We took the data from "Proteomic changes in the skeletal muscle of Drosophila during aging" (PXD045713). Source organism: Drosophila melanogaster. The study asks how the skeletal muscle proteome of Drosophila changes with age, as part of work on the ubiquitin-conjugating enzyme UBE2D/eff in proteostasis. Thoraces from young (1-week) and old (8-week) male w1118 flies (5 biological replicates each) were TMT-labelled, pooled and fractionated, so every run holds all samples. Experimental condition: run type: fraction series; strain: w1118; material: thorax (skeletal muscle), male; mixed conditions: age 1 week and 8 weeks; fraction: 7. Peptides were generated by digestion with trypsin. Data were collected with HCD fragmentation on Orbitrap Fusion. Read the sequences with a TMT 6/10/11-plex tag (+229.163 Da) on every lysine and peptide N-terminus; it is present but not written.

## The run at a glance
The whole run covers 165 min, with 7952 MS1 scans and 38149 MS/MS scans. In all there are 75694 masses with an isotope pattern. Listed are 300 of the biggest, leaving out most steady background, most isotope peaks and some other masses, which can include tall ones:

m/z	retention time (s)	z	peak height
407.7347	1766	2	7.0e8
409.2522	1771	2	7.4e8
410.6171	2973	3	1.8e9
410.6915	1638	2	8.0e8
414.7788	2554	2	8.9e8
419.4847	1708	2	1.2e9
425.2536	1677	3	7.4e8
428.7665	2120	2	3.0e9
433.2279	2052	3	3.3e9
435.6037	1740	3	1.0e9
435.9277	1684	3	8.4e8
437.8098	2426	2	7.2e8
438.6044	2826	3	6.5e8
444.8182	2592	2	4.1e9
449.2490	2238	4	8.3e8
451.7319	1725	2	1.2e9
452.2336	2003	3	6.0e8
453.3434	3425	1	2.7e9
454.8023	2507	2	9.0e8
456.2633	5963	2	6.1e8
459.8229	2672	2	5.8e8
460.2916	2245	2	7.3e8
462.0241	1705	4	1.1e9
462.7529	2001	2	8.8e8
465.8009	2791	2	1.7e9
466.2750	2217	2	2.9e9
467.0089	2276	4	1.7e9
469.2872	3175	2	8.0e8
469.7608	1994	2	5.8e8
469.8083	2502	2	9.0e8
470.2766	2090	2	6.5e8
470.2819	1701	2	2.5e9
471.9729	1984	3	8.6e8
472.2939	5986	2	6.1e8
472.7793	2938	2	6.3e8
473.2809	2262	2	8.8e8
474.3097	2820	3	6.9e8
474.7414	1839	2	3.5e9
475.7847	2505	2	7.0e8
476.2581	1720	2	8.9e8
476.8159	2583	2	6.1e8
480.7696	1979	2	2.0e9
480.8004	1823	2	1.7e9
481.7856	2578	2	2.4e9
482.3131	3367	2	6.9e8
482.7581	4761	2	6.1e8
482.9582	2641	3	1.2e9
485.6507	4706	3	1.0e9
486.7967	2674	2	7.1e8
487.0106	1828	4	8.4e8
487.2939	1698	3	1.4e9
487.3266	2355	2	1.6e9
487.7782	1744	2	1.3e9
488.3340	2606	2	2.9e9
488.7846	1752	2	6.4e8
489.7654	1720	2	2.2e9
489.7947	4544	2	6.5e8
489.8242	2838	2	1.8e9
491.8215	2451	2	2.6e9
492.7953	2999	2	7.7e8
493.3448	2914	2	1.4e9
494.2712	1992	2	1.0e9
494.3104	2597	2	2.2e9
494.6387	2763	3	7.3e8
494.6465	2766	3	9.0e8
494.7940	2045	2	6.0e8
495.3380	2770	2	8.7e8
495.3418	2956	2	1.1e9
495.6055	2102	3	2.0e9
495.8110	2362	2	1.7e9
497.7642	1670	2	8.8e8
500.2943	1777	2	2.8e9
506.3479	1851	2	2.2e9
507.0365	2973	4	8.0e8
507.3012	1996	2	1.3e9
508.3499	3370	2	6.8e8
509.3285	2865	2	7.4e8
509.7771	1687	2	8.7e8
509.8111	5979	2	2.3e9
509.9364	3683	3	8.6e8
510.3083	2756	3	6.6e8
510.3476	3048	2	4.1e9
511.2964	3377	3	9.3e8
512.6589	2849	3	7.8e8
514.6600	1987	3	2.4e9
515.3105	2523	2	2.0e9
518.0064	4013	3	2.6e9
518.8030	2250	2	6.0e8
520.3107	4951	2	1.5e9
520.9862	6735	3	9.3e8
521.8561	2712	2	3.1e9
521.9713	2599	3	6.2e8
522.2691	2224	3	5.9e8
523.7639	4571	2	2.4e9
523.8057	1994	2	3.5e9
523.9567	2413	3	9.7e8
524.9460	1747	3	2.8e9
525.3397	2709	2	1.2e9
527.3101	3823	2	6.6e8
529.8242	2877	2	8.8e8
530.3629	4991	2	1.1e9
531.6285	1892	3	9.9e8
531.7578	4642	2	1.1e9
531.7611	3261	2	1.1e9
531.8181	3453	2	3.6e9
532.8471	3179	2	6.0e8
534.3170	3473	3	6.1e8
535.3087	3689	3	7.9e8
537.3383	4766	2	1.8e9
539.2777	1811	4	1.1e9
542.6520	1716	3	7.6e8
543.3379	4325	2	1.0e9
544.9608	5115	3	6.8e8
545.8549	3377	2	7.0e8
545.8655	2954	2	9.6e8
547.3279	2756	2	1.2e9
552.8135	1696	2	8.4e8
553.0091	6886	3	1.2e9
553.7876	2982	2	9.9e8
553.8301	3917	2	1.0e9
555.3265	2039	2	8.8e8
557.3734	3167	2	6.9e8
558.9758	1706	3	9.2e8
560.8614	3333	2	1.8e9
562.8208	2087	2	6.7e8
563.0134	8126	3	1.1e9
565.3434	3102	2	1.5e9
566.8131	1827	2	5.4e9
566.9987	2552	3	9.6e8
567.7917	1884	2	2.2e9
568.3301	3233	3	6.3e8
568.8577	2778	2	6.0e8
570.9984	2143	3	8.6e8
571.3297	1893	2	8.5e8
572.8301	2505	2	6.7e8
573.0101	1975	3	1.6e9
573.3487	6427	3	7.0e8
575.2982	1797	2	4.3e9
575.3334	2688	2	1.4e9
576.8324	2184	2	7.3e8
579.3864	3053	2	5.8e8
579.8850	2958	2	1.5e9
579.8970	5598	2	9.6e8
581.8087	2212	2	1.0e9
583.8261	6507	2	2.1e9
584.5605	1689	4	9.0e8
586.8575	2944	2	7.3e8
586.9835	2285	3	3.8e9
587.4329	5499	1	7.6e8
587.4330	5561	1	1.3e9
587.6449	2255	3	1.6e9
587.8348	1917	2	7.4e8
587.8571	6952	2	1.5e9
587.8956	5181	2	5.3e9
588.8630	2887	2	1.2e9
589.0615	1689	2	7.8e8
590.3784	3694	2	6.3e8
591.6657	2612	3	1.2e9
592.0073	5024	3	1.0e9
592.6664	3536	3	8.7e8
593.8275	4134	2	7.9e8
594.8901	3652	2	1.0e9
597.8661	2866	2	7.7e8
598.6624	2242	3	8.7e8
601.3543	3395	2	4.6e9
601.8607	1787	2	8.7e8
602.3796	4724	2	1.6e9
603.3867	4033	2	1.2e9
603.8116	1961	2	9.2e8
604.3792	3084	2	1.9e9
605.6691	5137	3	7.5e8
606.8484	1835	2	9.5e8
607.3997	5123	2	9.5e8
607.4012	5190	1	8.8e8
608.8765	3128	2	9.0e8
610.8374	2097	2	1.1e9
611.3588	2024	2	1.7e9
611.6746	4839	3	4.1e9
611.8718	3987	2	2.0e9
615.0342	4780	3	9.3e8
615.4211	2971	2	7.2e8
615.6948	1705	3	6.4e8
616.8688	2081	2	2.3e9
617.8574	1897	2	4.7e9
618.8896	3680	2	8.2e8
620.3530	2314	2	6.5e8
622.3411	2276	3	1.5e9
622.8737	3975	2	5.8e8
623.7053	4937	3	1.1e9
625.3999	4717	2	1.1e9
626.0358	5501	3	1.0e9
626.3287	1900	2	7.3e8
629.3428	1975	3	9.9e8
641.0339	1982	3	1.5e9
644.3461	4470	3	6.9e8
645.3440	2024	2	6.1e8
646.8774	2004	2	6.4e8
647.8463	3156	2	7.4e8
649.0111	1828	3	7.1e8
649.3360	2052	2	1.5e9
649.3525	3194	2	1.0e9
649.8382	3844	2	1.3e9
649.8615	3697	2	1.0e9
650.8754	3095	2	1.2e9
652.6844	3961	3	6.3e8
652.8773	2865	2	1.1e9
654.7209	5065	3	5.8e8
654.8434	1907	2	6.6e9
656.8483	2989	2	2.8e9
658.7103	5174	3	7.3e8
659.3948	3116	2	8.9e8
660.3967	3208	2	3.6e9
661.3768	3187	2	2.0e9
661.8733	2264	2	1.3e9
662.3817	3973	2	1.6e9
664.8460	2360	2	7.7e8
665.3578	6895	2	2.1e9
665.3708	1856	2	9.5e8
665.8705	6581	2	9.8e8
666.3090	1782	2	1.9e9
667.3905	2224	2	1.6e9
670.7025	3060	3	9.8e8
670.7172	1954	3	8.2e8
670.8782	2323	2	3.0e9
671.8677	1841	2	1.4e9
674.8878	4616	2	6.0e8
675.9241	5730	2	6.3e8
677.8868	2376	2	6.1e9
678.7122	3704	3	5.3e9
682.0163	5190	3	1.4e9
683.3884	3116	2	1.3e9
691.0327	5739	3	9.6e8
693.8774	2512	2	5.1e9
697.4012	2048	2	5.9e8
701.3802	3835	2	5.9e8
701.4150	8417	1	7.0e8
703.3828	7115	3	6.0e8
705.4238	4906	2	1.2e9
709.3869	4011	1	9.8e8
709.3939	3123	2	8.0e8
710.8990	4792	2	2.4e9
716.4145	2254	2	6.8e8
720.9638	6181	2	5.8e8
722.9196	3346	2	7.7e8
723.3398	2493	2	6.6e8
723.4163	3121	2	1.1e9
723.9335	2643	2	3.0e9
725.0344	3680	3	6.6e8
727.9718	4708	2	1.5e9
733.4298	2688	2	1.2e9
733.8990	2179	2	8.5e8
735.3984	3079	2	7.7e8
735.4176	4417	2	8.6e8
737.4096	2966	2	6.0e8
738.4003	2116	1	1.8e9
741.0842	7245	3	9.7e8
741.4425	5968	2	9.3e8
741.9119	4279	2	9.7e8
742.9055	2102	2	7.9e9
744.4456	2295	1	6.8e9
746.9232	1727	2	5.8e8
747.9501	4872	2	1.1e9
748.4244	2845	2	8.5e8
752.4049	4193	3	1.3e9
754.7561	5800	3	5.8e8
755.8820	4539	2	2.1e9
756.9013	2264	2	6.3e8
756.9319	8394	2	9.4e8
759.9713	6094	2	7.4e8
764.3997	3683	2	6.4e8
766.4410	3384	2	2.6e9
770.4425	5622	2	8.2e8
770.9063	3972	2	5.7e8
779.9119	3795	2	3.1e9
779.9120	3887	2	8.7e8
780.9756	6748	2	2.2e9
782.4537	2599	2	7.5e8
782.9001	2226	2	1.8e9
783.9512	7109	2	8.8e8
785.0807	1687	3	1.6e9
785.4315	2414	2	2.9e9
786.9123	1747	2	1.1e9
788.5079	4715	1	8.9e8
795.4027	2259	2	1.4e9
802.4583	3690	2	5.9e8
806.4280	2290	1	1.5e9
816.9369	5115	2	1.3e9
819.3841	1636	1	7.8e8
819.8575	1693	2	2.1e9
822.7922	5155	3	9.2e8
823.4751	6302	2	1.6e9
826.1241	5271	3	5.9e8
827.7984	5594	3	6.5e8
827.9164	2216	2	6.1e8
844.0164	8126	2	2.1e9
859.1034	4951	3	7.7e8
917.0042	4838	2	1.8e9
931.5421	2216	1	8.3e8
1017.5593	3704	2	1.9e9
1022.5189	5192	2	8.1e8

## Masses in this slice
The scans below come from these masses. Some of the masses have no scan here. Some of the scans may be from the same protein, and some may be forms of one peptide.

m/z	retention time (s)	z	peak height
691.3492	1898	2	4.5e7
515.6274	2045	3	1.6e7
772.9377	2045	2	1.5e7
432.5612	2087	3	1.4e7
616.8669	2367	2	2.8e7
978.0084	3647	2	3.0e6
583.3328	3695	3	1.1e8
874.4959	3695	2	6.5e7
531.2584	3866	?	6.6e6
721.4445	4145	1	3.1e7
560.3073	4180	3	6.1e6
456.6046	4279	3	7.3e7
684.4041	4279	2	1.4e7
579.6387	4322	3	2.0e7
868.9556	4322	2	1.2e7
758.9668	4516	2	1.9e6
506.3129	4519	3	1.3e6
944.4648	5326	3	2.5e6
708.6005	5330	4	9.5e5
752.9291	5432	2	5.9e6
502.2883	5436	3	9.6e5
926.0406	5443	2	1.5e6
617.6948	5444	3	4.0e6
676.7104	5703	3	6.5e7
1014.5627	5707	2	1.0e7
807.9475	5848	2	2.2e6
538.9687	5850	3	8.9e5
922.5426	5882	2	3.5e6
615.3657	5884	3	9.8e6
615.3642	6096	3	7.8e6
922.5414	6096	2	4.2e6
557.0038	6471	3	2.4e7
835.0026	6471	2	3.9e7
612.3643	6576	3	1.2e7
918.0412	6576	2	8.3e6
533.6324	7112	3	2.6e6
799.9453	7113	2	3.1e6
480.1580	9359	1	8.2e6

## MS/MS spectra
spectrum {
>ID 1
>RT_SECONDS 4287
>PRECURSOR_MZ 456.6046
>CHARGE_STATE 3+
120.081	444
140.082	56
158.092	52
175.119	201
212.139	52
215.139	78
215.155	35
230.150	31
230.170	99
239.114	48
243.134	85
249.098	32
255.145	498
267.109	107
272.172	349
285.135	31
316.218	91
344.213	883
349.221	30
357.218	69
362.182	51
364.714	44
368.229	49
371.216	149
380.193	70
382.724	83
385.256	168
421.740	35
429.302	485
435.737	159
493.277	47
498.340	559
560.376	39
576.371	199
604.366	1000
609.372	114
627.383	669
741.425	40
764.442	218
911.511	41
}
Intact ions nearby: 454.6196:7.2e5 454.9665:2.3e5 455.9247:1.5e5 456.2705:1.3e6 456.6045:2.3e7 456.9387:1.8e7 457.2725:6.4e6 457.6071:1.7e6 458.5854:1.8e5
First choice: NIFHEIIPR
Match confidence: very strong
From: Crossveinless d (cv-d, Q9VF24)
Ions assigned: immonium F 120.081, y1-NH3 158.092, y1 175.119, internal-EI-CO 215.139, cleaved tag 230.170, internal-HE-CO 239.114, internal-EI 243.134, internal-HE-H2O 249.098, y2-NH3 255.145, internal-HE 267.109, y2 272.172, internal-FH 285.135, a1 316.218, b1 344.213, internal-HEI-H2O 362.182, y3-NH3 368.229, b4²⁺ 371.216, internal-HEI 380.193, y6²⁺ 382.724, y3 385.256, a2 429.302, b5²⁺ 435.737, internal-HEII 493.277, y4 498.340, a3 576.371, b3 604.366, y5-H2O 609.372, y5 627.383, b4 741.425, y6 764.442, y7 911.511

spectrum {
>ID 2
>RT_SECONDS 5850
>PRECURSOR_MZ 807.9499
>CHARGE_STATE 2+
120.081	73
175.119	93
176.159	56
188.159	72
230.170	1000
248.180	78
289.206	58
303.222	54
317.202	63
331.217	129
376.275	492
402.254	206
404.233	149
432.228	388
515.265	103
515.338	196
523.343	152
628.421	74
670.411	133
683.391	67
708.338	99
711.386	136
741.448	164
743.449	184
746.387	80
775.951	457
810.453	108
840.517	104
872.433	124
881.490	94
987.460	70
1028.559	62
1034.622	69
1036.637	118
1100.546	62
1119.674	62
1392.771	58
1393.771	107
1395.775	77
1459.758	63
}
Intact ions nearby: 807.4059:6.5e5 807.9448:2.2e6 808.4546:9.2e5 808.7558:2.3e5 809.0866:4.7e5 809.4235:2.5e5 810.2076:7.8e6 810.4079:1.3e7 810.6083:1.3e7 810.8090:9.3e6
First choice: SDM[Oxidation]PVVAFFK
Match confidence: very strong
From: Crossveinless d (cv-d, Q9VF24)
Ions assigned: immonium F 120.081, cleaved tag 230.170, a1 289.206, b1 317.202, y1 376.275, a2 404.233, b2 432.228, b3-CH4SO 515.265, y2 523.343, y3 670.411, b5-CH4SO 711.386, y4 741.448, p-CH4SO²⁺ 775.951, b6-CH4SO 810.453, y5 840.517, b7-CH4SO 881.490, b8-CH4SO 1028.559, y7 1036.637, y8-CH4SO 1119.674

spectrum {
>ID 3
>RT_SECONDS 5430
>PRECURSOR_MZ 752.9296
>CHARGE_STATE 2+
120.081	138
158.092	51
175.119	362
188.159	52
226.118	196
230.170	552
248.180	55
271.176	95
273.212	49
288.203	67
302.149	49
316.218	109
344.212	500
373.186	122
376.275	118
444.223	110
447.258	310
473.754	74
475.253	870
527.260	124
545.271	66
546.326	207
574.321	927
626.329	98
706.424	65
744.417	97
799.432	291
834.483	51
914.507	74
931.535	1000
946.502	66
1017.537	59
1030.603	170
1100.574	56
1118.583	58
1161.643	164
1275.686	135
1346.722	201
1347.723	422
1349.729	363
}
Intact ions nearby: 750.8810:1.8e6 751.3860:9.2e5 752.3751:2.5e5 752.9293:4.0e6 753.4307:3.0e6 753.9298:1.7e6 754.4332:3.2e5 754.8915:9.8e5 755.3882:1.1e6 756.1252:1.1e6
First choice: NMVPQFATVIR
Match confidence: very strong
From: Sodium/potassium-transporting ATPase subunit alpha (Atpalpha, P13607)
Ions assigned: immonium F 120.081, y1-NH3 158.092, y1 175.119, internal-PQ 226.118, cleaved tag 230.170, y2-NH3 271.176, y2 288.203, a1 316.218, b1 344.212, internal-PQF 373.186, internal-PQFA 444.223, a2 447.258, b2 475.253, internal-PQFAT 545.271, a3 546.326, b3 574.321, y6 706.424, p-NH3²⁺ 744.417, b5 799.432, y7 834.483, y8-NH3 914.507, y8 931.535, b6 946.502, b7 1017.537, y9 1030.603, b8-H2O 1100.574, b8 1118.583, y10 1161.643

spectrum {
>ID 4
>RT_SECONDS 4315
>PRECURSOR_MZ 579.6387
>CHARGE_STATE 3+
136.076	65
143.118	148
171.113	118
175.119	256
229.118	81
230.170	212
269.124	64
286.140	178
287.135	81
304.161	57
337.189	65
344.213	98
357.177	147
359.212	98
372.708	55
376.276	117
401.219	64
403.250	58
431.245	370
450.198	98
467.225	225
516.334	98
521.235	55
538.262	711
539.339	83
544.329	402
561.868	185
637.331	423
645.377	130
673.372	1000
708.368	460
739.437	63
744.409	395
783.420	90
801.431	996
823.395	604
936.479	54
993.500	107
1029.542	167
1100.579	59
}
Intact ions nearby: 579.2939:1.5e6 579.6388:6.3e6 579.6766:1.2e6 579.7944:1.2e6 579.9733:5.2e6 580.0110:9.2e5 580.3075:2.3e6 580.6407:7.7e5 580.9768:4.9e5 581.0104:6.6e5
First choice: NSLEAGLDAVAYER
Match confidence: very strong
From: Flavin-containing monooxygenase (Fmo2, Q95V23)
Ions assigned: immonium Y 136.076, internal-GL-CO 143.118, internal-GL 171.113, y1 175.119, internal-LD 229.118, cleaved tag 230.170, internal-GLD 286.140, y2-NH3 287.135, y2 304.161, b1 344.213, internal-AGLD 357.177, a2 403.250, b2 431.245, y3-NH3 450.198, y3 467.225, a3 516.334, y4-NH3 521.235, y4 538.262, b3 544.329, y5 637.331, a4 645.377, b4 673.372, y6 708.368, b5 744.409, b6-H2O 783.420, b6 801.431, y7 823.395, y8 936.479, y9 993.500, b8 1029.542, b9 1100.579

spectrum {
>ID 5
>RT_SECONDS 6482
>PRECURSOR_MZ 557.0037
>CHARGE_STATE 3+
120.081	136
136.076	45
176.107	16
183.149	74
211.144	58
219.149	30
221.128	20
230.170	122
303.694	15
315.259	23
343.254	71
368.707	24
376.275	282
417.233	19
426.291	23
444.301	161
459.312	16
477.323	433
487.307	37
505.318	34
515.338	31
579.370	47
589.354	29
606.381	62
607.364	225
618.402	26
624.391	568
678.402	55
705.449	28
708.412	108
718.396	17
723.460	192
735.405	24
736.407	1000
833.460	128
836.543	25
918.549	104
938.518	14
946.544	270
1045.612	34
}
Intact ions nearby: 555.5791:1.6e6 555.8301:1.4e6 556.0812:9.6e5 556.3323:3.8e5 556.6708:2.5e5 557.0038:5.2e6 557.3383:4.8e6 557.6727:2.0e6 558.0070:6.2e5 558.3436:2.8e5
First choice: LTYEPLVFTK
Match confidence: very strong
From: Crossveinless d (cv-d, Q9VF24)
Ions assigned: immonium F 120.081, immonium Y 136.076, internal-PL-CO 183.149, internal-PL 211.144, cleaved tag 230.170, y3-H2O²⁺ 303.694, a1 315.259, b1 343.254, y1 376.275, b2-H2O 426.291, b2 444.301, y2-H2O 459.312, y2 477.323, a3 579.370, b3-H2O 589.354, y3-H2O 606.381, b3 607.364, y3 624.391, y4-H2O 705.449, a4 708.412, b4-H2O 718.396, y4 723.460, b4 736.407, b5 833.460, y5 836.543, a6 918.549, b6 946.544, b7 1045.612

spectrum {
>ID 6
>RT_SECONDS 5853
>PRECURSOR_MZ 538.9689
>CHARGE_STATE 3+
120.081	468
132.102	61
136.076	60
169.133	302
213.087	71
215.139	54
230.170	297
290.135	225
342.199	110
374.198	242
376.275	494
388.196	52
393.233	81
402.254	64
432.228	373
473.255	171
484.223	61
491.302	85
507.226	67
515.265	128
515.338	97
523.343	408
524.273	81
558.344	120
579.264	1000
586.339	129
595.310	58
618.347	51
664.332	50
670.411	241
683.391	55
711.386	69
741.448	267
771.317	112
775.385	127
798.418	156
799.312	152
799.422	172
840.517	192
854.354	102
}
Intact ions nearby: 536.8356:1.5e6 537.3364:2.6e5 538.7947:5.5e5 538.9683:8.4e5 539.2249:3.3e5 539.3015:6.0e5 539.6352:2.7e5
Same neutral mass as scan 2, at another charge and at about the same time. The peaks in common include scan 2's b2, y1, y2, y3, y4 and y5.
First choice: SDM[Oxidation]PVVAFFK
Match confidence: very strong
From: Crossveinless d (cv-d, Q9VF24)
Ions assigned: immonium F 120.081, cleaved tag 230.170, y1 376.275, b2 432.228, b3-CH4SO 515.265, y2 523.343, b3 579.264, y3 670.411, b5-CH4SO 711.386, y4 741.448, b5 775.385, y5 840.517

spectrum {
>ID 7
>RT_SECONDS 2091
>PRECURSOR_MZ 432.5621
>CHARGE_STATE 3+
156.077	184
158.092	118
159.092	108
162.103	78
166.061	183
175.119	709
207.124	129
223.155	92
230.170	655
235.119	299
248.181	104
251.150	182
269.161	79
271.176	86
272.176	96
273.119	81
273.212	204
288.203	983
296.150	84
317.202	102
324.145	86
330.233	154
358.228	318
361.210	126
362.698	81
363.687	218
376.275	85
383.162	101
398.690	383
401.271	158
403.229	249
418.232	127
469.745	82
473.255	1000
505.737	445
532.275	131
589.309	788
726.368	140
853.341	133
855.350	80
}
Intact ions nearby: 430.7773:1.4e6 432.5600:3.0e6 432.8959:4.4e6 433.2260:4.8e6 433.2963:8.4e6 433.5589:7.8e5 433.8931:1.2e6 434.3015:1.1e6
First choice: QDPHWLDR
Match confidence: strong
From: Probable cytochrome P450 313a1 (Cyp313a1, Q9VFJ0)
Ions assigned: y1-NH3 158.092, immonium W 159.092, y1 175.119, internal-PH-CO 207.124, cleaved tag 230.170, internal-PH 235.119, y2-NH3 273.119, internal-HW-CO 296.150, internal-HW 324.145, a1 330.233, b1 358.228, y5²⁺ 363.687, y3 403.229, b2 473.255, y4 589.309, y5 726.368

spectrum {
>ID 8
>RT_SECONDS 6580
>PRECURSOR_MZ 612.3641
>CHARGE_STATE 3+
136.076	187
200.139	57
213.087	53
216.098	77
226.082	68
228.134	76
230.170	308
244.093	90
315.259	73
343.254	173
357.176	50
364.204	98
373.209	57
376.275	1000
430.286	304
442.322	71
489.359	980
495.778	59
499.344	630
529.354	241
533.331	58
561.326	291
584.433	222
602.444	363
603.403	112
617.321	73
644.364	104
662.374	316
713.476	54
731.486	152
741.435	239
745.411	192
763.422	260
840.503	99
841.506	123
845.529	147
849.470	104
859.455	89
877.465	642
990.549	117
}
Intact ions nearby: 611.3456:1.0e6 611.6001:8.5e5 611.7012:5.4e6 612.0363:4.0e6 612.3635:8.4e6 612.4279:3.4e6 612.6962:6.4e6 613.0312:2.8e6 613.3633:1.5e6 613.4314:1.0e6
First choice: LSMTTNLNELIK
Match confidence: very strong
From: Crossveinless d (cv-d, Q9VF24)
Ions assigned: internal-NL-CO 200.139, internal-TN 216.098, internal-NE-H2O 226.082, internal-NL 228.134, cleaved tag 230.170, internal-NE 244.093, a1 315.259, b1 343.254, internal-LNE 357.176, y1 376.275, b2 430.286, y2 489.359, a3 533.331, b3 561.326, y3-H2O 584.433, y3 602.444, b4-H2O 644.364, b4 662.374, y4-H2O 713.476, y4 731.486, b5-H2O 745.411, b5 763.422, y5 845.529, a6 849.470, b6-H2O 859.455, b6 877.465, b7 990.549

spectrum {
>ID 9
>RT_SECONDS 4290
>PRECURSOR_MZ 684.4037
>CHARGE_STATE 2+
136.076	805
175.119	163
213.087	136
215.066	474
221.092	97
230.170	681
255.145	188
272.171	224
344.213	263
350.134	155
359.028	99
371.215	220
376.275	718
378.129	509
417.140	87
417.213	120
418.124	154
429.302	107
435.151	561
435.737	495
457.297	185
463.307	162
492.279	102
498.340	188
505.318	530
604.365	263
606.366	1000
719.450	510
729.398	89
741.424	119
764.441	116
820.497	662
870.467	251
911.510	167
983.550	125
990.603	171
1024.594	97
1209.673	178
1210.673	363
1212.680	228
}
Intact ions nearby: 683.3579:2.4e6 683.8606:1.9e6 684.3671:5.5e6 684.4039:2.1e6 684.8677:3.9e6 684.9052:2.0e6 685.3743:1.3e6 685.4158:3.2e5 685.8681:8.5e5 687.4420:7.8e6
The same neutral mass as scan 1, in a different charge state and at about the same time. Shared peaks include that scan's b4, b4²⁺, b5²⁺, y1, y2, y4, y6 and y7.
First choice: NIFHEIIPR
Match confidence: very strong
From: Crossveinless d (cv-d, Q9VF24)
Ions assigned: y1 175.119, cleaved tag 230.170, y2-NH3 255.145, y2 272.171, b1 344.213, b4²⁺ 371.215, a2 429.302, b5²⁺ 435.737, b2 457.297, b6²⁺ 492.279, y4 498.340, b3 604.365, b4 741.424, y6 764.441, b5 870.467, y7 911.510, b6 983.550, y8 1024.594

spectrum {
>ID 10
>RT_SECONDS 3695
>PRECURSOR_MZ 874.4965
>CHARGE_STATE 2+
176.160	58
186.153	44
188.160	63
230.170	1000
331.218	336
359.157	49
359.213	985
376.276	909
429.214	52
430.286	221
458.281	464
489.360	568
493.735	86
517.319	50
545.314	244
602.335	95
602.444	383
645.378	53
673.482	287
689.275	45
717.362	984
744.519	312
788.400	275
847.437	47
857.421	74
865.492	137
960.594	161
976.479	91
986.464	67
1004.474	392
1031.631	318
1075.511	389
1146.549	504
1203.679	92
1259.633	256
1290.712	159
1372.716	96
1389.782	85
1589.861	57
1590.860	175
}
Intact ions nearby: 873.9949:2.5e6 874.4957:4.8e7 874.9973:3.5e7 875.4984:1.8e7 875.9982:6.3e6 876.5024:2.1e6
First choice: EVSGDASEAALLK
Match confidence: very strong
From: Sodium/potassium-transporting ATPase subunit alpha (Atpalpha, P13607)
Ions assigned: cleaved tag 230.170, a1 331.218, internal-VSGD 359.157, b1 359.213, y1 376.276, a2 430.286, b2 458.281, y2 489.360, a3 517.319, b3 545.314, b4 602.335, y3 602.444, y4 673.482, b5 717.362, y5 744.519, b6 788.400, b7-H2O 857.421, p-H2O²⁺ 865.492, y7 960.594, a8 976.479, b8-H2O 986.464, b8 1004.474, y8 1031.631, b9 1075.511, b10 1146.549, y10 1203.679, b11 1259.633, y11 1290.712, b12 1372.716, y12 1389.782

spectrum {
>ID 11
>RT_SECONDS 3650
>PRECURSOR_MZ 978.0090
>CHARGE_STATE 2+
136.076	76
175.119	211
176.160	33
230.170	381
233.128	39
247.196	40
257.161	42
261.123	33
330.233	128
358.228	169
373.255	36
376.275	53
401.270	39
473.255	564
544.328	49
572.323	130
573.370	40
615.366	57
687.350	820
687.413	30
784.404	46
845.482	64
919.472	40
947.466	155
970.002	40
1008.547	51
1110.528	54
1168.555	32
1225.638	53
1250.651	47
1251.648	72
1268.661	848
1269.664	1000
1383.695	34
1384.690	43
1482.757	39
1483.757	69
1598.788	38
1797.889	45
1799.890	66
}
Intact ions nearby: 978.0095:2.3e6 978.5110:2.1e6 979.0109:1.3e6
First choice: QDVDPYYGTNSIVVR
Match confidence: very strong
From: Copper homeostasis protein cutC homolog (CG6136, Q9VF71)
Ions assigned: immonium Y 136.076, y1 175.119, cleaved tag 230.170, internal-PY-CO 233.128, y2-NH3 257.161, internal-PY 261.123, a1 330.233, b1 358.228, y3 373.255, b2 473.255, a3 544.328, b3 572.323, y5 573.370, b4 687.350, y6 687.413, b5 784.404, y8 845.482, a6 919.472, b6 947.466, y9 1008.547, b7 1110.528, y11-H2O 1250.651, y11-H2O+i 1251.648, y11 1268.661, y11+i 1269.664, y12 1383.695, y12+i 1384.690, y13 1482.757, y13+i 1483.757

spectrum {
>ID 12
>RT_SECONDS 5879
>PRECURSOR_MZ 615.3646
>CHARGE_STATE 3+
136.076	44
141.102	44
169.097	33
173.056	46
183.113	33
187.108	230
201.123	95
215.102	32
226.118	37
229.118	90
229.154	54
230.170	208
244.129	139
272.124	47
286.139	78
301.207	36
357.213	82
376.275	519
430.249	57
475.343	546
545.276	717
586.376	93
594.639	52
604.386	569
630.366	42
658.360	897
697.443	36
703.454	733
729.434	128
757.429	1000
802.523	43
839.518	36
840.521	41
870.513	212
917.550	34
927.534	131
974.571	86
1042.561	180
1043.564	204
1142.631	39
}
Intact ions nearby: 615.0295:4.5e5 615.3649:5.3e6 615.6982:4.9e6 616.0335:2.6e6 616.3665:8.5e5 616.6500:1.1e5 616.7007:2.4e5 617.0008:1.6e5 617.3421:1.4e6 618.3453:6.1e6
First choice: AEDLVLGDVVEVK
Match confidence: very strong
From: Sodium/potassium-transporting ATPase subunit alpha (Atpalpha, P13607)
Ions assigned: internal-GD 173.056, internal-DV-CO 187.108, internal-DL-CO 201.123, internal-DV 215.102, internal-DL 229.118, cleaved tag 230.170, internal-GDV 272.124, internal-LGD 286.139, b1 301.207, y1 376.275, b2 430.249, y2 475.343, b3 545.276, y3-H2O 586.376, y3 604.386, a4 630.366, b4 658.360, y4 703.454, a5 729.434, b5 757.429, y5 802.523, b6 870.513, y6 917.550, b7 927.534, y7 974.571, b8 1042.561, b8+i 1043.564

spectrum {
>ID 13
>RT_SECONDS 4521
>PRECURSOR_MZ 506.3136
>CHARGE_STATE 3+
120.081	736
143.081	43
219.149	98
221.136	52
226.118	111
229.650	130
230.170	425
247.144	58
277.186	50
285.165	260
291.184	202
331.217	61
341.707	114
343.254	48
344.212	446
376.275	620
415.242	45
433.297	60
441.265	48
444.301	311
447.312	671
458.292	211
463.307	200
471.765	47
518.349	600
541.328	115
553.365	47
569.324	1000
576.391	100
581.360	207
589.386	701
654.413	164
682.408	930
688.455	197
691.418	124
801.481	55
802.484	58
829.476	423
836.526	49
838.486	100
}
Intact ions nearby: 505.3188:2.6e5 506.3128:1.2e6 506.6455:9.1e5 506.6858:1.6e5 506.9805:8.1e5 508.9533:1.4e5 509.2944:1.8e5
First choice: NPQIFVAAAK
Match confidence: very strong
From: HECT-type E3 ubiquitin transferase (HUWE1, X2JF73)
Ions assigned: immonium F 120.081, internal-AA 143.081, internal-FV-CO 219.149, internal-PQ 226.118, cleaved tag 230.170, internal-FV 247.144, b1 344.212, y1 376.275, b2 441.265, y2 447.312, y3 518.349, a3 541.328, b3 569.324, y4 589.386, a4 654.413, b4 682.408, y5 688.455, a5 801.481, b5 829.476

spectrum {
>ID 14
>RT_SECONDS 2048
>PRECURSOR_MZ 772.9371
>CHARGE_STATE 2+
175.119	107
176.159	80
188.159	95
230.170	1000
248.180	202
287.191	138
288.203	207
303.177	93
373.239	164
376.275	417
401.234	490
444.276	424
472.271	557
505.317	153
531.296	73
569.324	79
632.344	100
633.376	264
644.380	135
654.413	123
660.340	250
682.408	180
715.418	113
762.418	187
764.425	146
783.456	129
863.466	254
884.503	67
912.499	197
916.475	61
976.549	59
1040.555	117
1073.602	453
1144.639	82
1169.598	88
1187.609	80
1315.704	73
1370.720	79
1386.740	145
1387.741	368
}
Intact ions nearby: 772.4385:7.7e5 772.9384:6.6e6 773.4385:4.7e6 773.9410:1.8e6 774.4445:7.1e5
First choice: GNAPLTEQEK
Match confidence: very strong
From: (S)-3-amino-2-methylpropionate transaminase (Gabat, Q8MYV0)
Ions assigned: cleaved tag 230.170, b1 287.191, a2 373.239, y1 376.275, b2 401.234, a3 444.276, b3 472.271, y2 505.317, b4 569.324, y3 633.376, a5 654.413, b5 682.408, y4 762.418, p-NH3²⁺ 764.425, b6 783.456, y5 863.466, a7 884.503, b7 912.499, y6 976.549, b8 1040.555, y7 1073.602, y8 1144.639, b9 1169.598

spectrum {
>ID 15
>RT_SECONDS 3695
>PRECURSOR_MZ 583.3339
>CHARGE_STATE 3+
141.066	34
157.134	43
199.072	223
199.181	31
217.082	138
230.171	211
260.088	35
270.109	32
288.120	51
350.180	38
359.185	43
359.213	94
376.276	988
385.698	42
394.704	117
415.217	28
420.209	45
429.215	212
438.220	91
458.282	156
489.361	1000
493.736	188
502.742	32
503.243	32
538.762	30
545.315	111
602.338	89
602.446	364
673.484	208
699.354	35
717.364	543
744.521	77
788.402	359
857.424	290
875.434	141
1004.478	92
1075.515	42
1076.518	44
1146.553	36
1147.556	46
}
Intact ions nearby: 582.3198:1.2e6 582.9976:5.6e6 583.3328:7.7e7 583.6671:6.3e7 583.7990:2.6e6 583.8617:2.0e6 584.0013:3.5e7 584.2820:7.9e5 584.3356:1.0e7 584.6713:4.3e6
Same neutral mass as scan 10, in a different charge state and at about the same time. Shared peaks include scan 10's b8, b9, b10, y1, y2, y3, y4 and y5.
First choice: EVSGDASEAALLK
Match confidence: very strong
From: Sodium/potassium-transporting ATPase subunit alpha (Atpalpha, P13607)
Ions assigned: internal-SE-H2O 199.072, internal-SE 217.082, cleaved tag 230.171, internal-SGD 260.088, internal-ASE-H2O 270.109, internal-ASE 288.120, b1 359.213, y1 376.276, b2 458.282, y2 489.361, b3 545.315, b4 602.338, y3 602.446, y4 673.484, b5-H2O 699.354, b5 717.364, y5 744.521, b6 788.402, b7-H2O 857.424, b7 875.434, b8 1004.478, b9 1075.515, b9+i 1076.518, b10 1146.553, b10+i 1147.556

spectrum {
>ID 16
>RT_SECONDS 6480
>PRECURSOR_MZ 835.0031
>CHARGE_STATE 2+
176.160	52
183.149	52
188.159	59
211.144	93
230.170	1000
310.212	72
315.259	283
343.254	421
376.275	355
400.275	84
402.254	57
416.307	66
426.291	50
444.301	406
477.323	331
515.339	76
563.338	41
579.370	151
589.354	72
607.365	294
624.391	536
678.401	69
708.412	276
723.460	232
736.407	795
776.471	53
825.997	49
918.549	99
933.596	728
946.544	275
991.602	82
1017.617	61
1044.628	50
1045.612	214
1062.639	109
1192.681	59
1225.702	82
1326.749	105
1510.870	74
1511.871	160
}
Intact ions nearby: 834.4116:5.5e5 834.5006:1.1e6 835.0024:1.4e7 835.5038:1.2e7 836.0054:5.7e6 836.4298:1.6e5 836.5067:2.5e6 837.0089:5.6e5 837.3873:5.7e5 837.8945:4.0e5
The same neutral mass as scan 5, at another charge and at about the same time. The peaks in common include that scan's b3, b4, b6, b7, y1, y2, y3 and y4.
First choice: LTYEPLVFTK
Match confidence: very strong
From: Crossveinless d (cv-d, Q9VF24)
Ions assigned: internal-PL-CO 183.149, internal-PL 211.144, cleaved tag 230.170, internal-PLV 310.212, a1 315.259, b1 343.254, y1 376.275, a2 416.307, b2-H2O 426.291, b2 444.301, y2 477.323, a3 579.370, b3-H2O 589.354, b3 607.365, y3 624.391, a4 708.412, y4 723.460, b4 736.407, p-H2O²⁺ 825.997, a6 918.549, y6 933.596, b6 946.544, a7 1017.617, y7-H2O 1044.628, b7 1045.612, y7 1062.639, b8 1192.681, y8 1225.702, y9 1326.749

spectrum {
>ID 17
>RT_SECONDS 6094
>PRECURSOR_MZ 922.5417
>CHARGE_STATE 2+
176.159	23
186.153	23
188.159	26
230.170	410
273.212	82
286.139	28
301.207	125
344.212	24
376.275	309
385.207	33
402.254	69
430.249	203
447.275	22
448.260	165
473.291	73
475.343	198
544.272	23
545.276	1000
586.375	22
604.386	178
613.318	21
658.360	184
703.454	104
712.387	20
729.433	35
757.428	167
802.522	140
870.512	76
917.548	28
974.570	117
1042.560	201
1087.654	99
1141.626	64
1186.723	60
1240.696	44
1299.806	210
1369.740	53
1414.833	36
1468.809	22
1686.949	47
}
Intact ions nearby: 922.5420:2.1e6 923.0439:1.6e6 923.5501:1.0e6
Same neutral mass as scan 12, at another charge, but 4 min later. The peaks in common include scan 12's b8, y1, y2, y3, y4, y5, y6 and y7.
First choice: AEDLVLGDVVEVK
Match confidence: very strong
From: Sodium/potassium-transporting ATPase subunit alpha (Atpalpha, P13607)
Ions assigned: cleaved tag 230.170, a1 273.212, internal-LGD 286.139, b1 301.207, y1 376.275, internal-VLGD 385.207, a2 402.254, b2 430.249, y2 475.343, b3 545.276, y3-H2O 586.375, y3 604.386, b4 658.360, y4 703.454, a5 729.433, b5 757.428, y5 802.522, b6 870.512, y6 917.548, y7 974.570, b8 1042.560, y8 1087.654, b9 1141.626, y9 1186.723, b10 1240.696, y10 1299.806, b11 1369.740, y11 1414.833, b12 1468.809

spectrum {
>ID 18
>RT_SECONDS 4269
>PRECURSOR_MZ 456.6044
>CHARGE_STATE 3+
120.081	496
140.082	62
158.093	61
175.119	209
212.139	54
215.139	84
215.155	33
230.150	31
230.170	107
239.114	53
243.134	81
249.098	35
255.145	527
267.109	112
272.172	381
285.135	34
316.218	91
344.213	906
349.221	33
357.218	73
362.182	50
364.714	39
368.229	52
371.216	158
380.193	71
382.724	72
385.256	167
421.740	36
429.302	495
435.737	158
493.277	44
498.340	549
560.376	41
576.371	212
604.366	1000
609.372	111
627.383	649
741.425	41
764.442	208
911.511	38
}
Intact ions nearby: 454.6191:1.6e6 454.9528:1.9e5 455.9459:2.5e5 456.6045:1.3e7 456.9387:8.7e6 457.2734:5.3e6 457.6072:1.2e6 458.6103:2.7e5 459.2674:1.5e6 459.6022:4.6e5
Same precursor as scan 1 and at about the same time. Recurring here: scan 1's y1, y2, y3, y4, y5, y6, y6²⁺ and y7.
First choice: NIFHEIIPR
Match confidence: very strong
From: Crossveinless d (cv-d, Q9VF24)
Ions assigned: immonium F 120.081, y1-NH3 158.093, y1 175.119, internal-EI-CO 215.139, cleaved tag 230.170, internal-HE-CO 239.114, internal-EI 243.134, internal-HE-H2O 249.098, y2-NH3 255.145, internal-HE 267.109, y2 272.172, internal-FH 285.135, a1 316.218, b1 344.213, internal-HEI-H2O 362.182, y3-NH3 368.229, b4²⁺ 371.216, internal-HEI 380.193, y6²⁺ 382.724, y3 385.256, a2 429.302, b5²⁺ 435.737, internal-HEII 493.277, y4 498.340, a3 576.371, b3 604.366, y5-H2O 609.372, y5 627.383, b4 741.425, y6 764.442, y7 911.511

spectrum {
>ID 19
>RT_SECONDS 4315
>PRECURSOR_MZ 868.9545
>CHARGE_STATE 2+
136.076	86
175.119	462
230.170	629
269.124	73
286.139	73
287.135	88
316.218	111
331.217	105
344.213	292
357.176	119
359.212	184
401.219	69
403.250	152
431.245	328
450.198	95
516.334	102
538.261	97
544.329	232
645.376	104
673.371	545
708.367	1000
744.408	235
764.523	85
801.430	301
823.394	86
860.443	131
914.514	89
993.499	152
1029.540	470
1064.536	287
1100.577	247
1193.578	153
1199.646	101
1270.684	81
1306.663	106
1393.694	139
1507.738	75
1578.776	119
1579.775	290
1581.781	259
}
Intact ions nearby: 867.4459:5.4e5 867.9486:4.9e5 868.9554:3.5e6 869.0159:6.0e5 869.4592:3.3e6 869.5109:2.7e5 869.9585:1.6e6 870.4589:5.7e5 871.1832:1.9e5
Same neutral mass as scan 4, in a different charge state and at about the same time. Recurring here: scan 4's b6, b8, b9, y1, y4, y6, y7 and y9.
First choice: NSLEAGLDAVAYER
Match confidence: very strong
From: Flavin-containing monooxygenase (Fmo2, Q95V23)
Ions assigned: immonium Y 136.076, y1 175.119, cleaved tag 230.170, internal-GLD 286.139, y2-NH3 287.135, a1 316.218, b1 344.213, internal-AGLD 357.176, a2 403.250, b2 431.245, y3-NH3 450.198, a3 516.334, y4 538.261, b3 544.329, a4 645.376, b4 673.371, y6 708.367, b5 744.408, b6 801.430, y7 823.394, p-NH3²⁺ 860.443, b7 914.514, y9 993.499, b8 1029.540, y10 1064.536, b9 1100.577, y11 1193.578, b10 1199.646, b11 1270.684, y12 1306.663, y13 1393.694

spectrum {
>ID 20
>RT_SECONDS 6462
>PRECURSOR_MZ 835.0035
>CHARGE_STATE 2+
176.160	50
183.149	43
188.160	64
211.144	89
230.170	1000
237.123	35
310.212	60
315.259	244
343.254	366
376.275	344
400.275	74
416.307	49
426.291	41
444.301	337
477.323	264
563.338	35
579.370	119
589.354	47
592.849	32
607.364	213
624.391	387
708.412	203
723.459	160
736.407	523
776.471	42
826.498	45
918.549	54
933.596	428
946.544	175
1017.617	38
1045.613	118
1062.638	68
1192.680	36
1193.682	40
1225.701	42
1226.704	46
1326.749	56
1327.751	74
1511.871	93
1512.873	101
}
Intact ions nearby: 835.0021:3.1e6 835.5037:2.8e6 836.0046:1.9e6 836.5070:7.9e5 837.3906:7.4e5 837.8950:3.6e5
Same precursor as scan 16 and at about the same time. The peaks in common include that scan's y1, y2, y3, y4, y6, y7, y8 and y9.
First choice: LTYEPLVFTK
Match confidence: very strong
From: Crossveinless d (cv-d, Q9VF24)
Ions assigned: internal-PL-CO 183.149, internal-PL 211.144, cleaved tag 230.170, internal-PLV 310.212, a1 315.259, b1 343.254, y1 376.275, a2 416.307, b2-H2O 426.291, b2 444.301, y2 477.323, a3 579.370, b3-H2O 589.354, b3 607.364, y3 624.391, a4 708.412, y4 723.459, b4 736.407, a6 918.549, y6 933.596, b6 946.544, a7 1017.617, b7 1045.613, y7 1062.638, b8 1192.680, b8+i 1193.682, y8 1225.701, y8+i 1226.704, y9 1326.749, y9+i 1327.751

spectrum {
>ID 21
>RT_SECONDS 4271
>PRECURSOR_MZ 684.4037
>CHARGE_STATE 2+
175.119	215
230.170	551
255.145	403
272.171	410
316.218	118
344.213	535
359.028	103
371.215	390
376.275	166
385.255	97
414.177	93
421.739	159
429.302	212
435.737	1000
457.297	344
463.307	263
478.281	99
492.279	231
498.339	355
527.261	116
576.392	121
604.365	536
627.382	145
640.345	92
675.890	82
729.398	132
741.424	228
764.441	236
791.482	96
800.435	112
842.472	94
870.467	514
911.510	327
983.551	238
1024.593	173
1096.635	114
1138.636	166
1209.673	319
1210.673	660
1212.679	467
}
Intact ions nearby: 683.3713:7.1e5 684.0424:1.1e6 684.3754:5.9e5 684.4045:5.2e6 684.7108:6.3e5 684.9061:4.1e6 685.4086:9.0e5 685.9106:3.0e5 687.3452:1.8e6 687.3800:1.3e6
The same precursor as scan 9 and at about the same time. Recurring here: scan 9's b6, b6²⁺, y1, y2, y4, y6, y7 and y8.
First choice: NIFHEIIPR
Match confidence: very strong
From: Crossveinless d (cv-d, Q9VF24)
Ions assigned: y1 175.119, cleaved tag 230.170, y2-NH3 255.145, y2 272.171, a1 316.218, b1 344.213, b4²⁺ 371.215, y3 385.255, internal-FHE 414.177, a2 429.302, b5²⁺ 435.737, b2 457.297, b6²⁺ 492.279, y4 498.339, internal-IFHE 527.261, b3 604.365, y5 627.382, p-NH3²⁺ 675.890, b4 741.424, y6 764.441, a5 842.472, b5 870.467, y7 911.510, b6 983.551, y8 1024.593, b7 1096.635

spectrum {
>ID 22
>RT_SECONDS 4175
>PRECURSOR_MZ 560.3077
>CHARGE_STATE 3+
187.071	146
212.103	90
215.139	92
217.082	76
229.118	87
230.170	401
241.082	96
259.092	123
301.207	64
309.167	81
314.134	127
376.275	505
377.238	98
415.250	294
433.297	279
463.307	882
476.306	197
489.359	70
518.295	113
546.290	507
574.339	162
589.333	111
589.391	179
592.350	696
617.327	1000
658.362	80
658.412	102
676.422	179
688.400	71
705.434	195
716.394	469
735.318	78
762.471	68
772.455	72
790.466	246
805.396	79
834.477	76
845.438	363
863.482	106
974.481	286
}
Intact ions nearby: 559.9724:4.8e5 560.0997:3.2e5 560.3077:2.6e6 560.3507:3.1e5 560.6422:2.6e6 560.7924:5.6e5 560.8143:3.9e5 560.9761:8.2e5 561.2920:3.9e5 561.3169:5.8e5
First choice: ANMAVEELESK
Match confidence: very strong
From: Receptor expression-enhancing protein (CG8331-RA, C0PPK4)
Ions assigned: internal-ES 217.082, internal-VE 229.118, cleaved tag 230.170, internal-EE-H2O 241.082, internal-EE 259.092, b1 301.207, y1 376.275, b2 415.250, y2 463.307, a3 518.295, b3 546.290, y3-H2O 574.339, a4 589.333, y3 592.350, b4 617.327, y4-NH3 688.400, y4 705.434, b5 716.394, y5 834.477, b6 845.438, b7 974.481

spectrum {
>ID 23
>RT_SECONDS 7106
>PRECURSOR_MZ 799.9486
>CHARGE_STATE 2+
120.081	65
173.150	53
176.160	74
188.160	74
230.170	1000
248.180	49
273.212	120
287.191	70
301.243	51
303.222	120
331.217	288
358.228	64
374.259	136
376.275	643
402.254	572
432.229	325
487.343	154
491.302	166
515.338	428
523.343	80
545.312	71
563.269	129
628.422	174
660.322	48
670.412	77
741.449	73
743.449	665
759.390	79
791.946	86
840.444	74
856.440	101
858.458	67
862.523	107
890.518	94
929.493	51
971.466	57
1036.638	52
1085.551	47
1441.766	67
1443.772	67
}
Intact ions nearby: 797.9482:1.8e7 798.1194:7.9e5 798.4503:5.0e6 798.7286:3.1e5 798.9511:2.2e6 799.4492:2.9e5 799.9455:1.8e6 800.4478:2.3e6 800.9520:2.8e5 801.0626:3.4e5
Against scan 6, the neutral mass is about 16.00 Da lighter. Shared peaks include scan 6's b2, y1, y2, y3 and y4. Shifted by that mass: scan 6's b3 to 563.269, b5 to 759.390.
First choice: SDMPVVAFFK
Match confidence: strong
From: Crossveinless d (cv-d, Q9VF24)
Ions assigned: immonium F 120.081, cleaved tag 230.170, y1 376.275, b2 432.229, y2 523.343, b3 563.269, b4 660.322, y3 670.412, y4 741.449, b5 759.390, b6-H2O 840.444, b6 858.458, b7 929.493, y7 1036.638

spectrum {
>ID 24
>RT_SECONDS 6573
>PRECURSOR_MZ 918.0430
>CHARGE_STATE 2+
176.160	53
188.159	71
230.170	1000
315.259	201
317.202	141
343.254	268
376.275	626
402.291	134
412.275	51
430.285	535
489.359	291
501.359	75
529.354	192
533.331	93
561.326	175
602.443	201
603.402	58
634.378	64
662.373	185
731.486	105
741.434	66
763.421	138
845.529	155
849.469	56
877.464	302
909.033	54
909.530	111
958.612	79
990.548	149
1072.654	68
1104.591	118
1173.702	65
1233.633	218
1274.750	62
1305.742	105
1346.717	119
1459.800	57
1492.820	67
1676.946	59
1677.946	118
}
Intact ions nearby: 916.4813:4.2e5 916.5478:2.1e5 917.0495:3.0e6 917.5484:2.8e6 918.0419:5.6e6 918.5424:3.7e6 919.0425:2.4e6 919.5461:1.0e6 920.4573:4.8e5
The same neutral mass as scan 8, in a different charge state and at about the same time. Shared peaks include scan 8's b5, b6, b7, y1, y2, y3, y4 and y5.
First choice: LSMTTNLNELIK
Match confidence: very strong
From: Crossveinless d (cv-d, Q9VF24)
Ions assigned: cleaved tag 230.170, a1 315.259, b1 343.254, y1 376.275, a2 402.291, b2-H2O 412.275, b2 430.285, y2 489.359, a3 533.331, b3 561.326, y3 602.443, a4 634.378, b4 662.373, y4 731.486, b5 763.421, y5 845.529, a6 849.469, b6 877.464, p-H2O²⁺ 909.033, p-NH3²⁺ 909.530, y6 958.612, b7 990.548, y7 1072.654, b8 1104.591, y8 1173.702, b9 1233.633, y9 1274.750, b10 1346.717, b11 1459.800, y11 1492.820

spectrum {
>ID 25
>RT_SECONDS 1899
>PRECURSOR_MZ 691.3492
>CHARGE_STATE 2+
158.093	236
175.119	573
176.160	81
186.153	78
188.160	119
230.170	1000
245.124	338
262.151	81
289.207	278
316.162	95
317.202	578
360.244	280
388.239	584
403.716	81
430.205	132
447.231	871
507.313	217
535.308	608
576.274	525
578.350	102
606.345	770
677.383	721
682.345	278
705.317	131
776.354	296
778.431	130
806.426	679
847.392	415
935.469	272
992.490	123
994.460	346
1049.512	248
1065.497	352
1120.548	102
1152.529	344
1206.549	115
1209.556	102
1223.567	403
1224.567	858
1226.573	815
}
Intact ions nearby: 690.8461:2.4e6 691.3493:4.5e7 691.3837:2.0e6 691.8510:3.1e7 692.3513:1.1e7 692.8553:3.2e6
First choice: SAFAAEEGGASR
Match confidence: very strong
From: Copper homeostasis protein cutC homolog (CG6136, Q9VF71)
Ions assigned: y1-NH3 158.093, y1 175.119, cleaved tag 230.170, y2-NH3 245.124, y2 262.151, a1 289.207, y3-NH3 316.162, b1 317.202, a2 360.244, b2 388.239, y5-NH3 430.205, y5 447.231, a3 507.313, b3 535.308, y6 576.274, a4 578.350, b4 606.345, b5 677.383, p-H2O²⁺ 682.345, y7 705.317, y8 776.354, a6 778.431, b6 806.426, y9 847.392, b7 935.469, b8 992.490, y10 994.460, b9 1049.512, y11 1065.497, b10 1120.548

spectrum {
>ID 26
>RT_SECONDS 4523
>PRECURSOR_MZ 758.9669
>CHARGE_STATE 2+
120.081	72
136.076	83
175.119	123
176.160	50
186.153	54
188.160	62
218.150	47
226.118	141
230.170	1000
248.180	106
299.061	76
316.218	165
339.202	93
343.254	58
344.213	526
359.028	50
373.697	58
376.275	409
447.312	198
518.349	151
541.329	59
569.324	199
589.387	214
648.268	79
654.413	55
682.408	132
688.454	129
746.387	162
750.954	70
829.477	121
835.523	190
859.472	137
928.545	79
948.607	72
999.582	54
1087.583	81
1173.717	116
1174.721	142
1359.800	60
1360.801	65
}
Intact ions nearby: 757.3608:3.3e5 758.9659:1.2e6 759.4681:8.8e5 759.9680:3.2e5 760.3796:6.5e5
The same neutral mass as scan 13, at another charge and at about the same time. Shared peaks include that scan's b3, b4, b5, y1, y2, y3, y4 and y5.
First choice: NPQIFVAAAK
Match confidence: very strong
From: HECT-type E3 ubiquitin transferase (HUWE1, X2JF73)
Ions assigned: immonium F 120.081, internal-PQ 226.118, cleaved tag 230.170, a1 316.218, internal-PQI 339.202, b1 344.213, y1 376.275, y2 447.312, y3 518.349, a3 541.329, b3 569.324, y4 589.387, a4 654.413, b4 682.408, y5 688.454, b5 829.477, y6 835.523, b6 928.545, y7 948.607, b7 999.582, y9 1173.717, y9+i 1174.721

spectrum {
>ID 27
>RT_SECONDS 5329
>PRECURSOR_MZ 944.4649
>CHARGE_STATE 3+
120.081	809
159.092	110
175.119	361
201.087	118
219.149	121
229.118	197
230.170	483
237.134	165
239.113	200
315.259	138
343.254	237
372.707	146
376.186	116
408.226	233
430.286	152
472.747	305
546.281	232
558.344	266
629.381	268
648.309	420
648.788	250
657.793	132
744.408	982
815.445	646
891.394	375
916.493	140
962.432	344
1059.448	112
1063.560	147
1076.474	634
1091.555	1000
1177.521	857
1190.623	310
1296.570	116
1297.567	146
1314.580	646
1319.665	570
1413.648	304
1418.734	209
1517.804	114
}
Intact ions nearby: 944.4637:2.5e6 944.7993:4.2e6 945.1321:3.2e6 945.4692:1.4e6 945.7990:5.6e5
First choice: LSQADAEFVEVVHTNAGGEGTWER
Match confidence: very strong
From: Lipase domain-containing protein (Dmel\CG10116, Q9VU78)
Ions assigned: immonium F 120.081, immonium W 159.092, y1 175.119, internal-AE 201.087, internal-VE 229.118, cleaved tag 230.170, internal-VH 237.134, internal-HT 239.113, a1 315.259, b1 343.254, internal-EFV 376.186, b2 430.286, b3 558.344, b4 629.381, y5 648.309, y12-H2O²⁺ 648.788, y12²⁺ 657.793, b5 744.408, b6 815.445, y8 891.394, y9 962.432, y10-NH3 1059.448, a8 1063.560, y10 1076.474, b8 1091.555, y11 1177.521, b9 1190.623, y12-H2O 1296.570, y12-H2O+i 1297.567, y12 1314.580, b10 1319.665, y13 1413.648, b11 1418.734, b12 1517.804

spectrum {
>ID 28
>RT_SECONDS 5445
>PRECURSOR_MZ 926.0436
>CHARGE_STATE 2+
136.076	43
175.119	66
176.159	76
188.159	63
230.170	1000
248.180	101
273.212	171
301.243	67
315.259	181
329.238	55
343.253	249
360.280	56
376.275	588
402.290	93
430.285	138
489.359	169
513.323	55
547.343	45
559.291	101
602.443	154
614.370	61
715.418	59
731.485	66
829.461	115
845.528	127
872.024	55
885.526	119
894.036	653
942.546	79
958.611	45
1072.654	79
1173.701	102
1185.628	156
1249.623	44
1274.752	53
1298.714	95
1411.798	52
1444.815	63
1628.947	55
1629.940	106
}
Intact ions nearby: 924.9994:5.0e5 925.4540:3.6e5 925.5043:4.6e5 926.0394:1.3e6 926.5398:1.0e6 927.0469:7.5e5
Compared with scan 24, this peptide measures about 16.00 Da heavier. Recurring here: scan 24's y2, y3, y4, y5, y6, y7, y8 and y9. Moved by the same mass: scan 24's b9 to 1249.623.
First choice: LSM[Oxidation]TTNLNELIK
Match confidence: strong
From: Crossveinless d (cv-d, Q9VF24)
Ions assigned: cleaved tag 230.170, a1 315.259, b1 343.253, y1 376.275, a2 402.290, b2 430.285, y2 489.359, b3-CH4SO 513.323, y3 602.443, b4-CH4SO 614.370, b5-CH4SO 715.418, y4 731.485, b6-CH4SO 829.461, y5 845.528, p-CH4SO²⁺ 894.036, b7-CH4SO 942.546, y6 958.611, y7 1072.654, y8 1173.701, b9-CH4SO 1185.628, b9 1249.623, y9 1274.752, b10-CH4SO 1298.714, b11-CH4SO 1411.798, y11-CH4SO 1444.815

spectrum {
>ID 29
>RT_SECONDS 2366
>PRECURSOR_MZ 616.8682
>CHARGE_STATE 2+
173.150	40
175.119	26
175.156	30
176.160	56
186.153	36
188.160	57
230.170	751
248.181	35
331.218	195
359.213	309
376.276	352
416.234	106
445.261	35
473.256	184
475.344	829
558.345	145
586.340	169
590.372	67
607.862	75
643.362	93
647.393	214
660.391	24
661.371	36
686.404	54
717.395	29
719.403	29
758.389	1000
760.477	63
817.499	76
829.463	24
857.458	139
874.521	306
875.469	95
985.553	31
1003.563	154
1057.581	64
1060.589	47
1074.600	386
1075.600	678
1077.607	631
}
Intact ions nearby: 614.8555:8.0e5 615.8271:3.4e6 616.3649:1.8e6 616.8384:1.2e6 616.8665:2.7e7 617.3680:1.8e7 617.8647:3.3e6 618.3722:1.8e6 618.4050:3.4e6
First choice: EGGLGDVK
Match confidence: very strong
From: thioredoxin-dependent peroxiredoxin (Prx4, Q9V3Q4)
Ions assigned: cleaved tag 230.170, a1 331.218, b1 359.213, y1 376.276, b2 416.234, a3 445.261, b3 473.256, y2 475.344, a4 558.345, b4 586.340, y3 590.372, p-H2O²⁺ 607.862, b5 643.362, y4 647.393, b6 758.389, y5 760.477, y6 817.499, a7 829.463, b7 857.458, y7 874.521

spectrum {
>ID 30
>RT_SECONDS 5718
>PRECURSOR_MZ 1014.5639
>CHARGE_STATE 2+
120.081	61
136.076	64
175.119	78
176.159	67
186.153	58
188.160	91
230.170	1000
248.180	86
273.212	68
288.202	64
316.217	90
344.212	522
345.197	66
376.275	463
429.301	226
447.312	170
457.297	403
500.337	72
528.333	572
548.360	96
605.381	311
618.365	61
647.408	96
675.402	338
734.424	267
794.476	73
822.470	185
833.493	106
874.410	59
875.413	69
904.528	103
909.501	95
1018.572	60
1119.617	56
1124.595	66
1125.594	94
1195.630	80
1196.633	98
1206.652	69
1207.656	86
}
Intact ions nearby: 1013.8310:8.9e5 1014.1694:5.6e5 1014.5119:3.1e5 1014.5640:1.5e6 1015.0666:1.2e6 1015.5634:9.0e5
First choice: NLAFFSTNAVEGTAK
Match confidence: very strong
From: Sodium/potassium-transporting ATPase subunit alpha (Atpalpha, P13607)
Ions assigned: immonium F 120.081, cleaved tag 230.170, a1 316.217, b1 344.212, y1 376.275, a2 429.301, y2 447.312, b2 457.297, a3 500.337, b3 528.333, y3 548.360, y4 605.381, a4 647.408, b4 675.402, y5 734.424, a5 794.476, b5 822.470, y6 833.493, y7 904.528, b6 909.501, y8 1018.572, y9 1119.617, b8 1124.595, b9 1195.630, b9+i 1196.633, y10 1206.652, y10+i 1207.656

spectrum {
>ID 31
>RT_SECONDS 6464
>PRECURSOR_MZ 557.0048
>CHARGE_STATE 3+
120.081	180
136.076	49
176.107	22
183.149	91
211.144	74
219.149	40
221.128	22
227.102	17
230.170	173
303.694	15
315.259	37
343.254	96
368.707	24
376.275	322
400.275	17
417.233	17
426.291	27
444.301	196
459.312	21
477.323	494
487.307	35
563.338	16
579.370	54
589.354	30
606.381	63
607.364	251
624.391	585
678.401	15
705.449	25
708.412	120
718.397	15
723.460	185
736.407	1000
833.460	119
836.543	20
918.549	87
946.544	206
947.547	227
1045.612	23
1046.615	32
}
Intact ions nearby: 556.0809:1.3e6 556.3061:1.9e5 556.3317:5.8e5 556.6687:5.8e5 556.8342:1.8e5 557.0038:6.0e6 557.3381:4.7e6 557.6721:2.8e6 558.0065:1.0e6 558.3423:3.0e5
Same neutral mass as scan 20, at another charge and at about the same time. Shared peaks include scan 20's b3, b4, b6, b7, y1, y2, y3 and y4.
First choice: LTYEPLVFTK
Match confidence: very strong
From: Crossveinless d (cv-d, Q9VF24)
Ions assigned: immonium F 120.081, immonium Y 136.076, internal-PL-CO 183.149, internal-PL 211.144, internal-EP 227.102, cleaved tag 230.170, y3-H2O²⁺ 303.694, a1 315.259, b1 343.254, y1 376.275, b2-H2O 426.291, b2 444.301, y2-H2O 459.312, y2 477.323, a3 579.370, b3-H2O 589.354, y3-H2O 606.381, b3 607.364, y3 624.391, y4-H2O 705.449, a4 708.412, b4-H2O 718.397, y4 723.460, b4 736.407, b5 833.460, y5 836.543, a6 918.549, b6 946.544, b6+i 947.547, b7 1045.612

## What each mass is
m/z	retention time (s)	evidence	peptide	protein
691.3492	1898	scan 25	SAFAAEEGGASR	CG6136
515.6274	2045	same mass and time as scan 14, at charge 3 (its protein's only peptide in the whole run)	GNAPLTEQEK	Gabat (rests on one peptide)
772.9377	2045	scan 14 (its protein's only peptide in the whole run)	GNAPLTEQEK	Gabat (rests on one peptide)
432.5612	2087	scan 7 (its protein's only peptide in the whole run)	QDPHWLDR	Cyp313a1 (rests on one peptide)
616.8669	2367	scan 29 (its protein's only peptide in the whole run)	EGGLGDVK	Prx4 (rests on one peptide)
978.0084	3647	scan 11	QDVDPYYGTNSIVVR	CG6136
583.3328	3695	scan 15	EVSGDASEAALLK	Atpalpha
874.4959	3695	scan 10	EVSGDASEAALLK	Atpalpha
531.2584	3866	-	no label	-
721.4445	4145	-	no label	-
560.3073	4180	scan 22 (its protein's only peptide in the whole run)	ANMAVEELESK	Receptor expression-enhancing protein (C0PPK4) (rests on one peptide)
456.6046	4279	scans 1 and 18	NIFHEIIPR	cv-d
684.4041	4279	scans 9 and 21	NIFHEIIPR	cv-d
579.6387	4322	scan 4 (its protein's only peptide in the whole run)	NSLEAGLDAVAYER	Fmo2 (rests on one peptide)
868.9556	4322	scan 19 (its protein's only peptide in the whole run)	NSLEAGLDAVAYER	Fmo2 (rests on one peptide)
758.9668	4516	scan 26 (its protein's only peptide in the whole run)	NPQIFVAAAK	HUWE1 (rests on one peptide)
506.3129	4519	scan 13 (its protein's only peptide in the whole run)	NPQIFVAAAK	HUWE1 (rests on one peptide)
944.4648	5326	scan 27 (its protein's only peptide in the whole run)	LSQADAEFVEVVHTNAGGEGTWER	Lipase domain-containing protein (Q9VU78) (rests on one peptide)
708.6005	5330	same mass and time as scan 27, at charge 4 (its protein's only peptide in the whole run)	LSQADAEFVEVVHTNAGGEGTWER	Lipase domain-containing protein (Q9VU78) (rests on one peptide)
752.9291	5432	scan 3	NMVPQFATVIR	Atpalpha
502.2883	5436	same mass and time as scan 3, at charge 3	NMVPQFATVIR	Atpalpha
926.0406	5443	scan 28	LSM[Oxidation]TTNLNELIK	cv-d
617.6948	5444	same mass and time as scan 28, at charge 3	LSM[Oxidation]TTNLNELIK	cv-d
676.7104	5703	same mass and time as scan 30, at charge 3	NLAFFSTNAVEGTAK	Atpalpha
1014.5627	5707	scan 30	NLAFFSTNAVEGTAK	Atpalpha
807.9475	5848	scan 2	SDM[Oxidation]PVVAFFK	cv-d
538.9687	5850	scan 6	SDM[Oxidation]PVVAFFK	cv-d
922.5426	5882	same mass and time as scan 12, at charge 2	AEDLVLGDVVEVK	Atpalpha
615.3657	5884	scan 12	AEDLVLGDVVEVK	Atpalpha
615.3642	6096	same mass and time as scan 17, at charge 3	AEDLVLGDVVEVK	Atpalpha
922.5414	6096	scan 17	AEDLVLGDVVEVK	Atpalpha
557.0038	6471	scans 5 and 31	LTYEPLVFTK	cv-d
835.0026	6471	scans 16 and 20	LTYEPLVFTK	cv-d
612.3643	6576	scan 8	LSMTTNLNELIK	cv-d
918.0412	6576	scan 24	LSMTTNLNELIK	cv-d
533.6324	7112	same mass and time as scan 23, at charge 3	SDMPVVAFFK	cv-d
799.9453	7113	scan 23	SDMPVVAFFK	cv-d
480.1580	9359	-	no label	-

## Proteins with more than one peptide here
- Scans 1, 2, 5, 6, 8, 9, 16, 18, 20, 21, 23, 24, 28 and 31: 4 peptides of Crossveinless d (cv-d, Q9VF24). These scans cover residues 372-380, 658-667, 941-952 and 1088-1097 of its 1470 residues.
- Scans 3, 10, 12, 15, 17 and 30: 4 peptides of Sodium/potassium-transporting ATPase subunit alpha (Atpalpha, P13607). These scans cover residues 181-191, 200-212, 259-273 and 464-476 of its 1041 residues.
- Scans 11 and 25: 2 peptides of Copper homeostasis protein cutC homolog (CG6136, Q9VF71). These scans cover residues 21-32 and 237-251 of its 263 residues.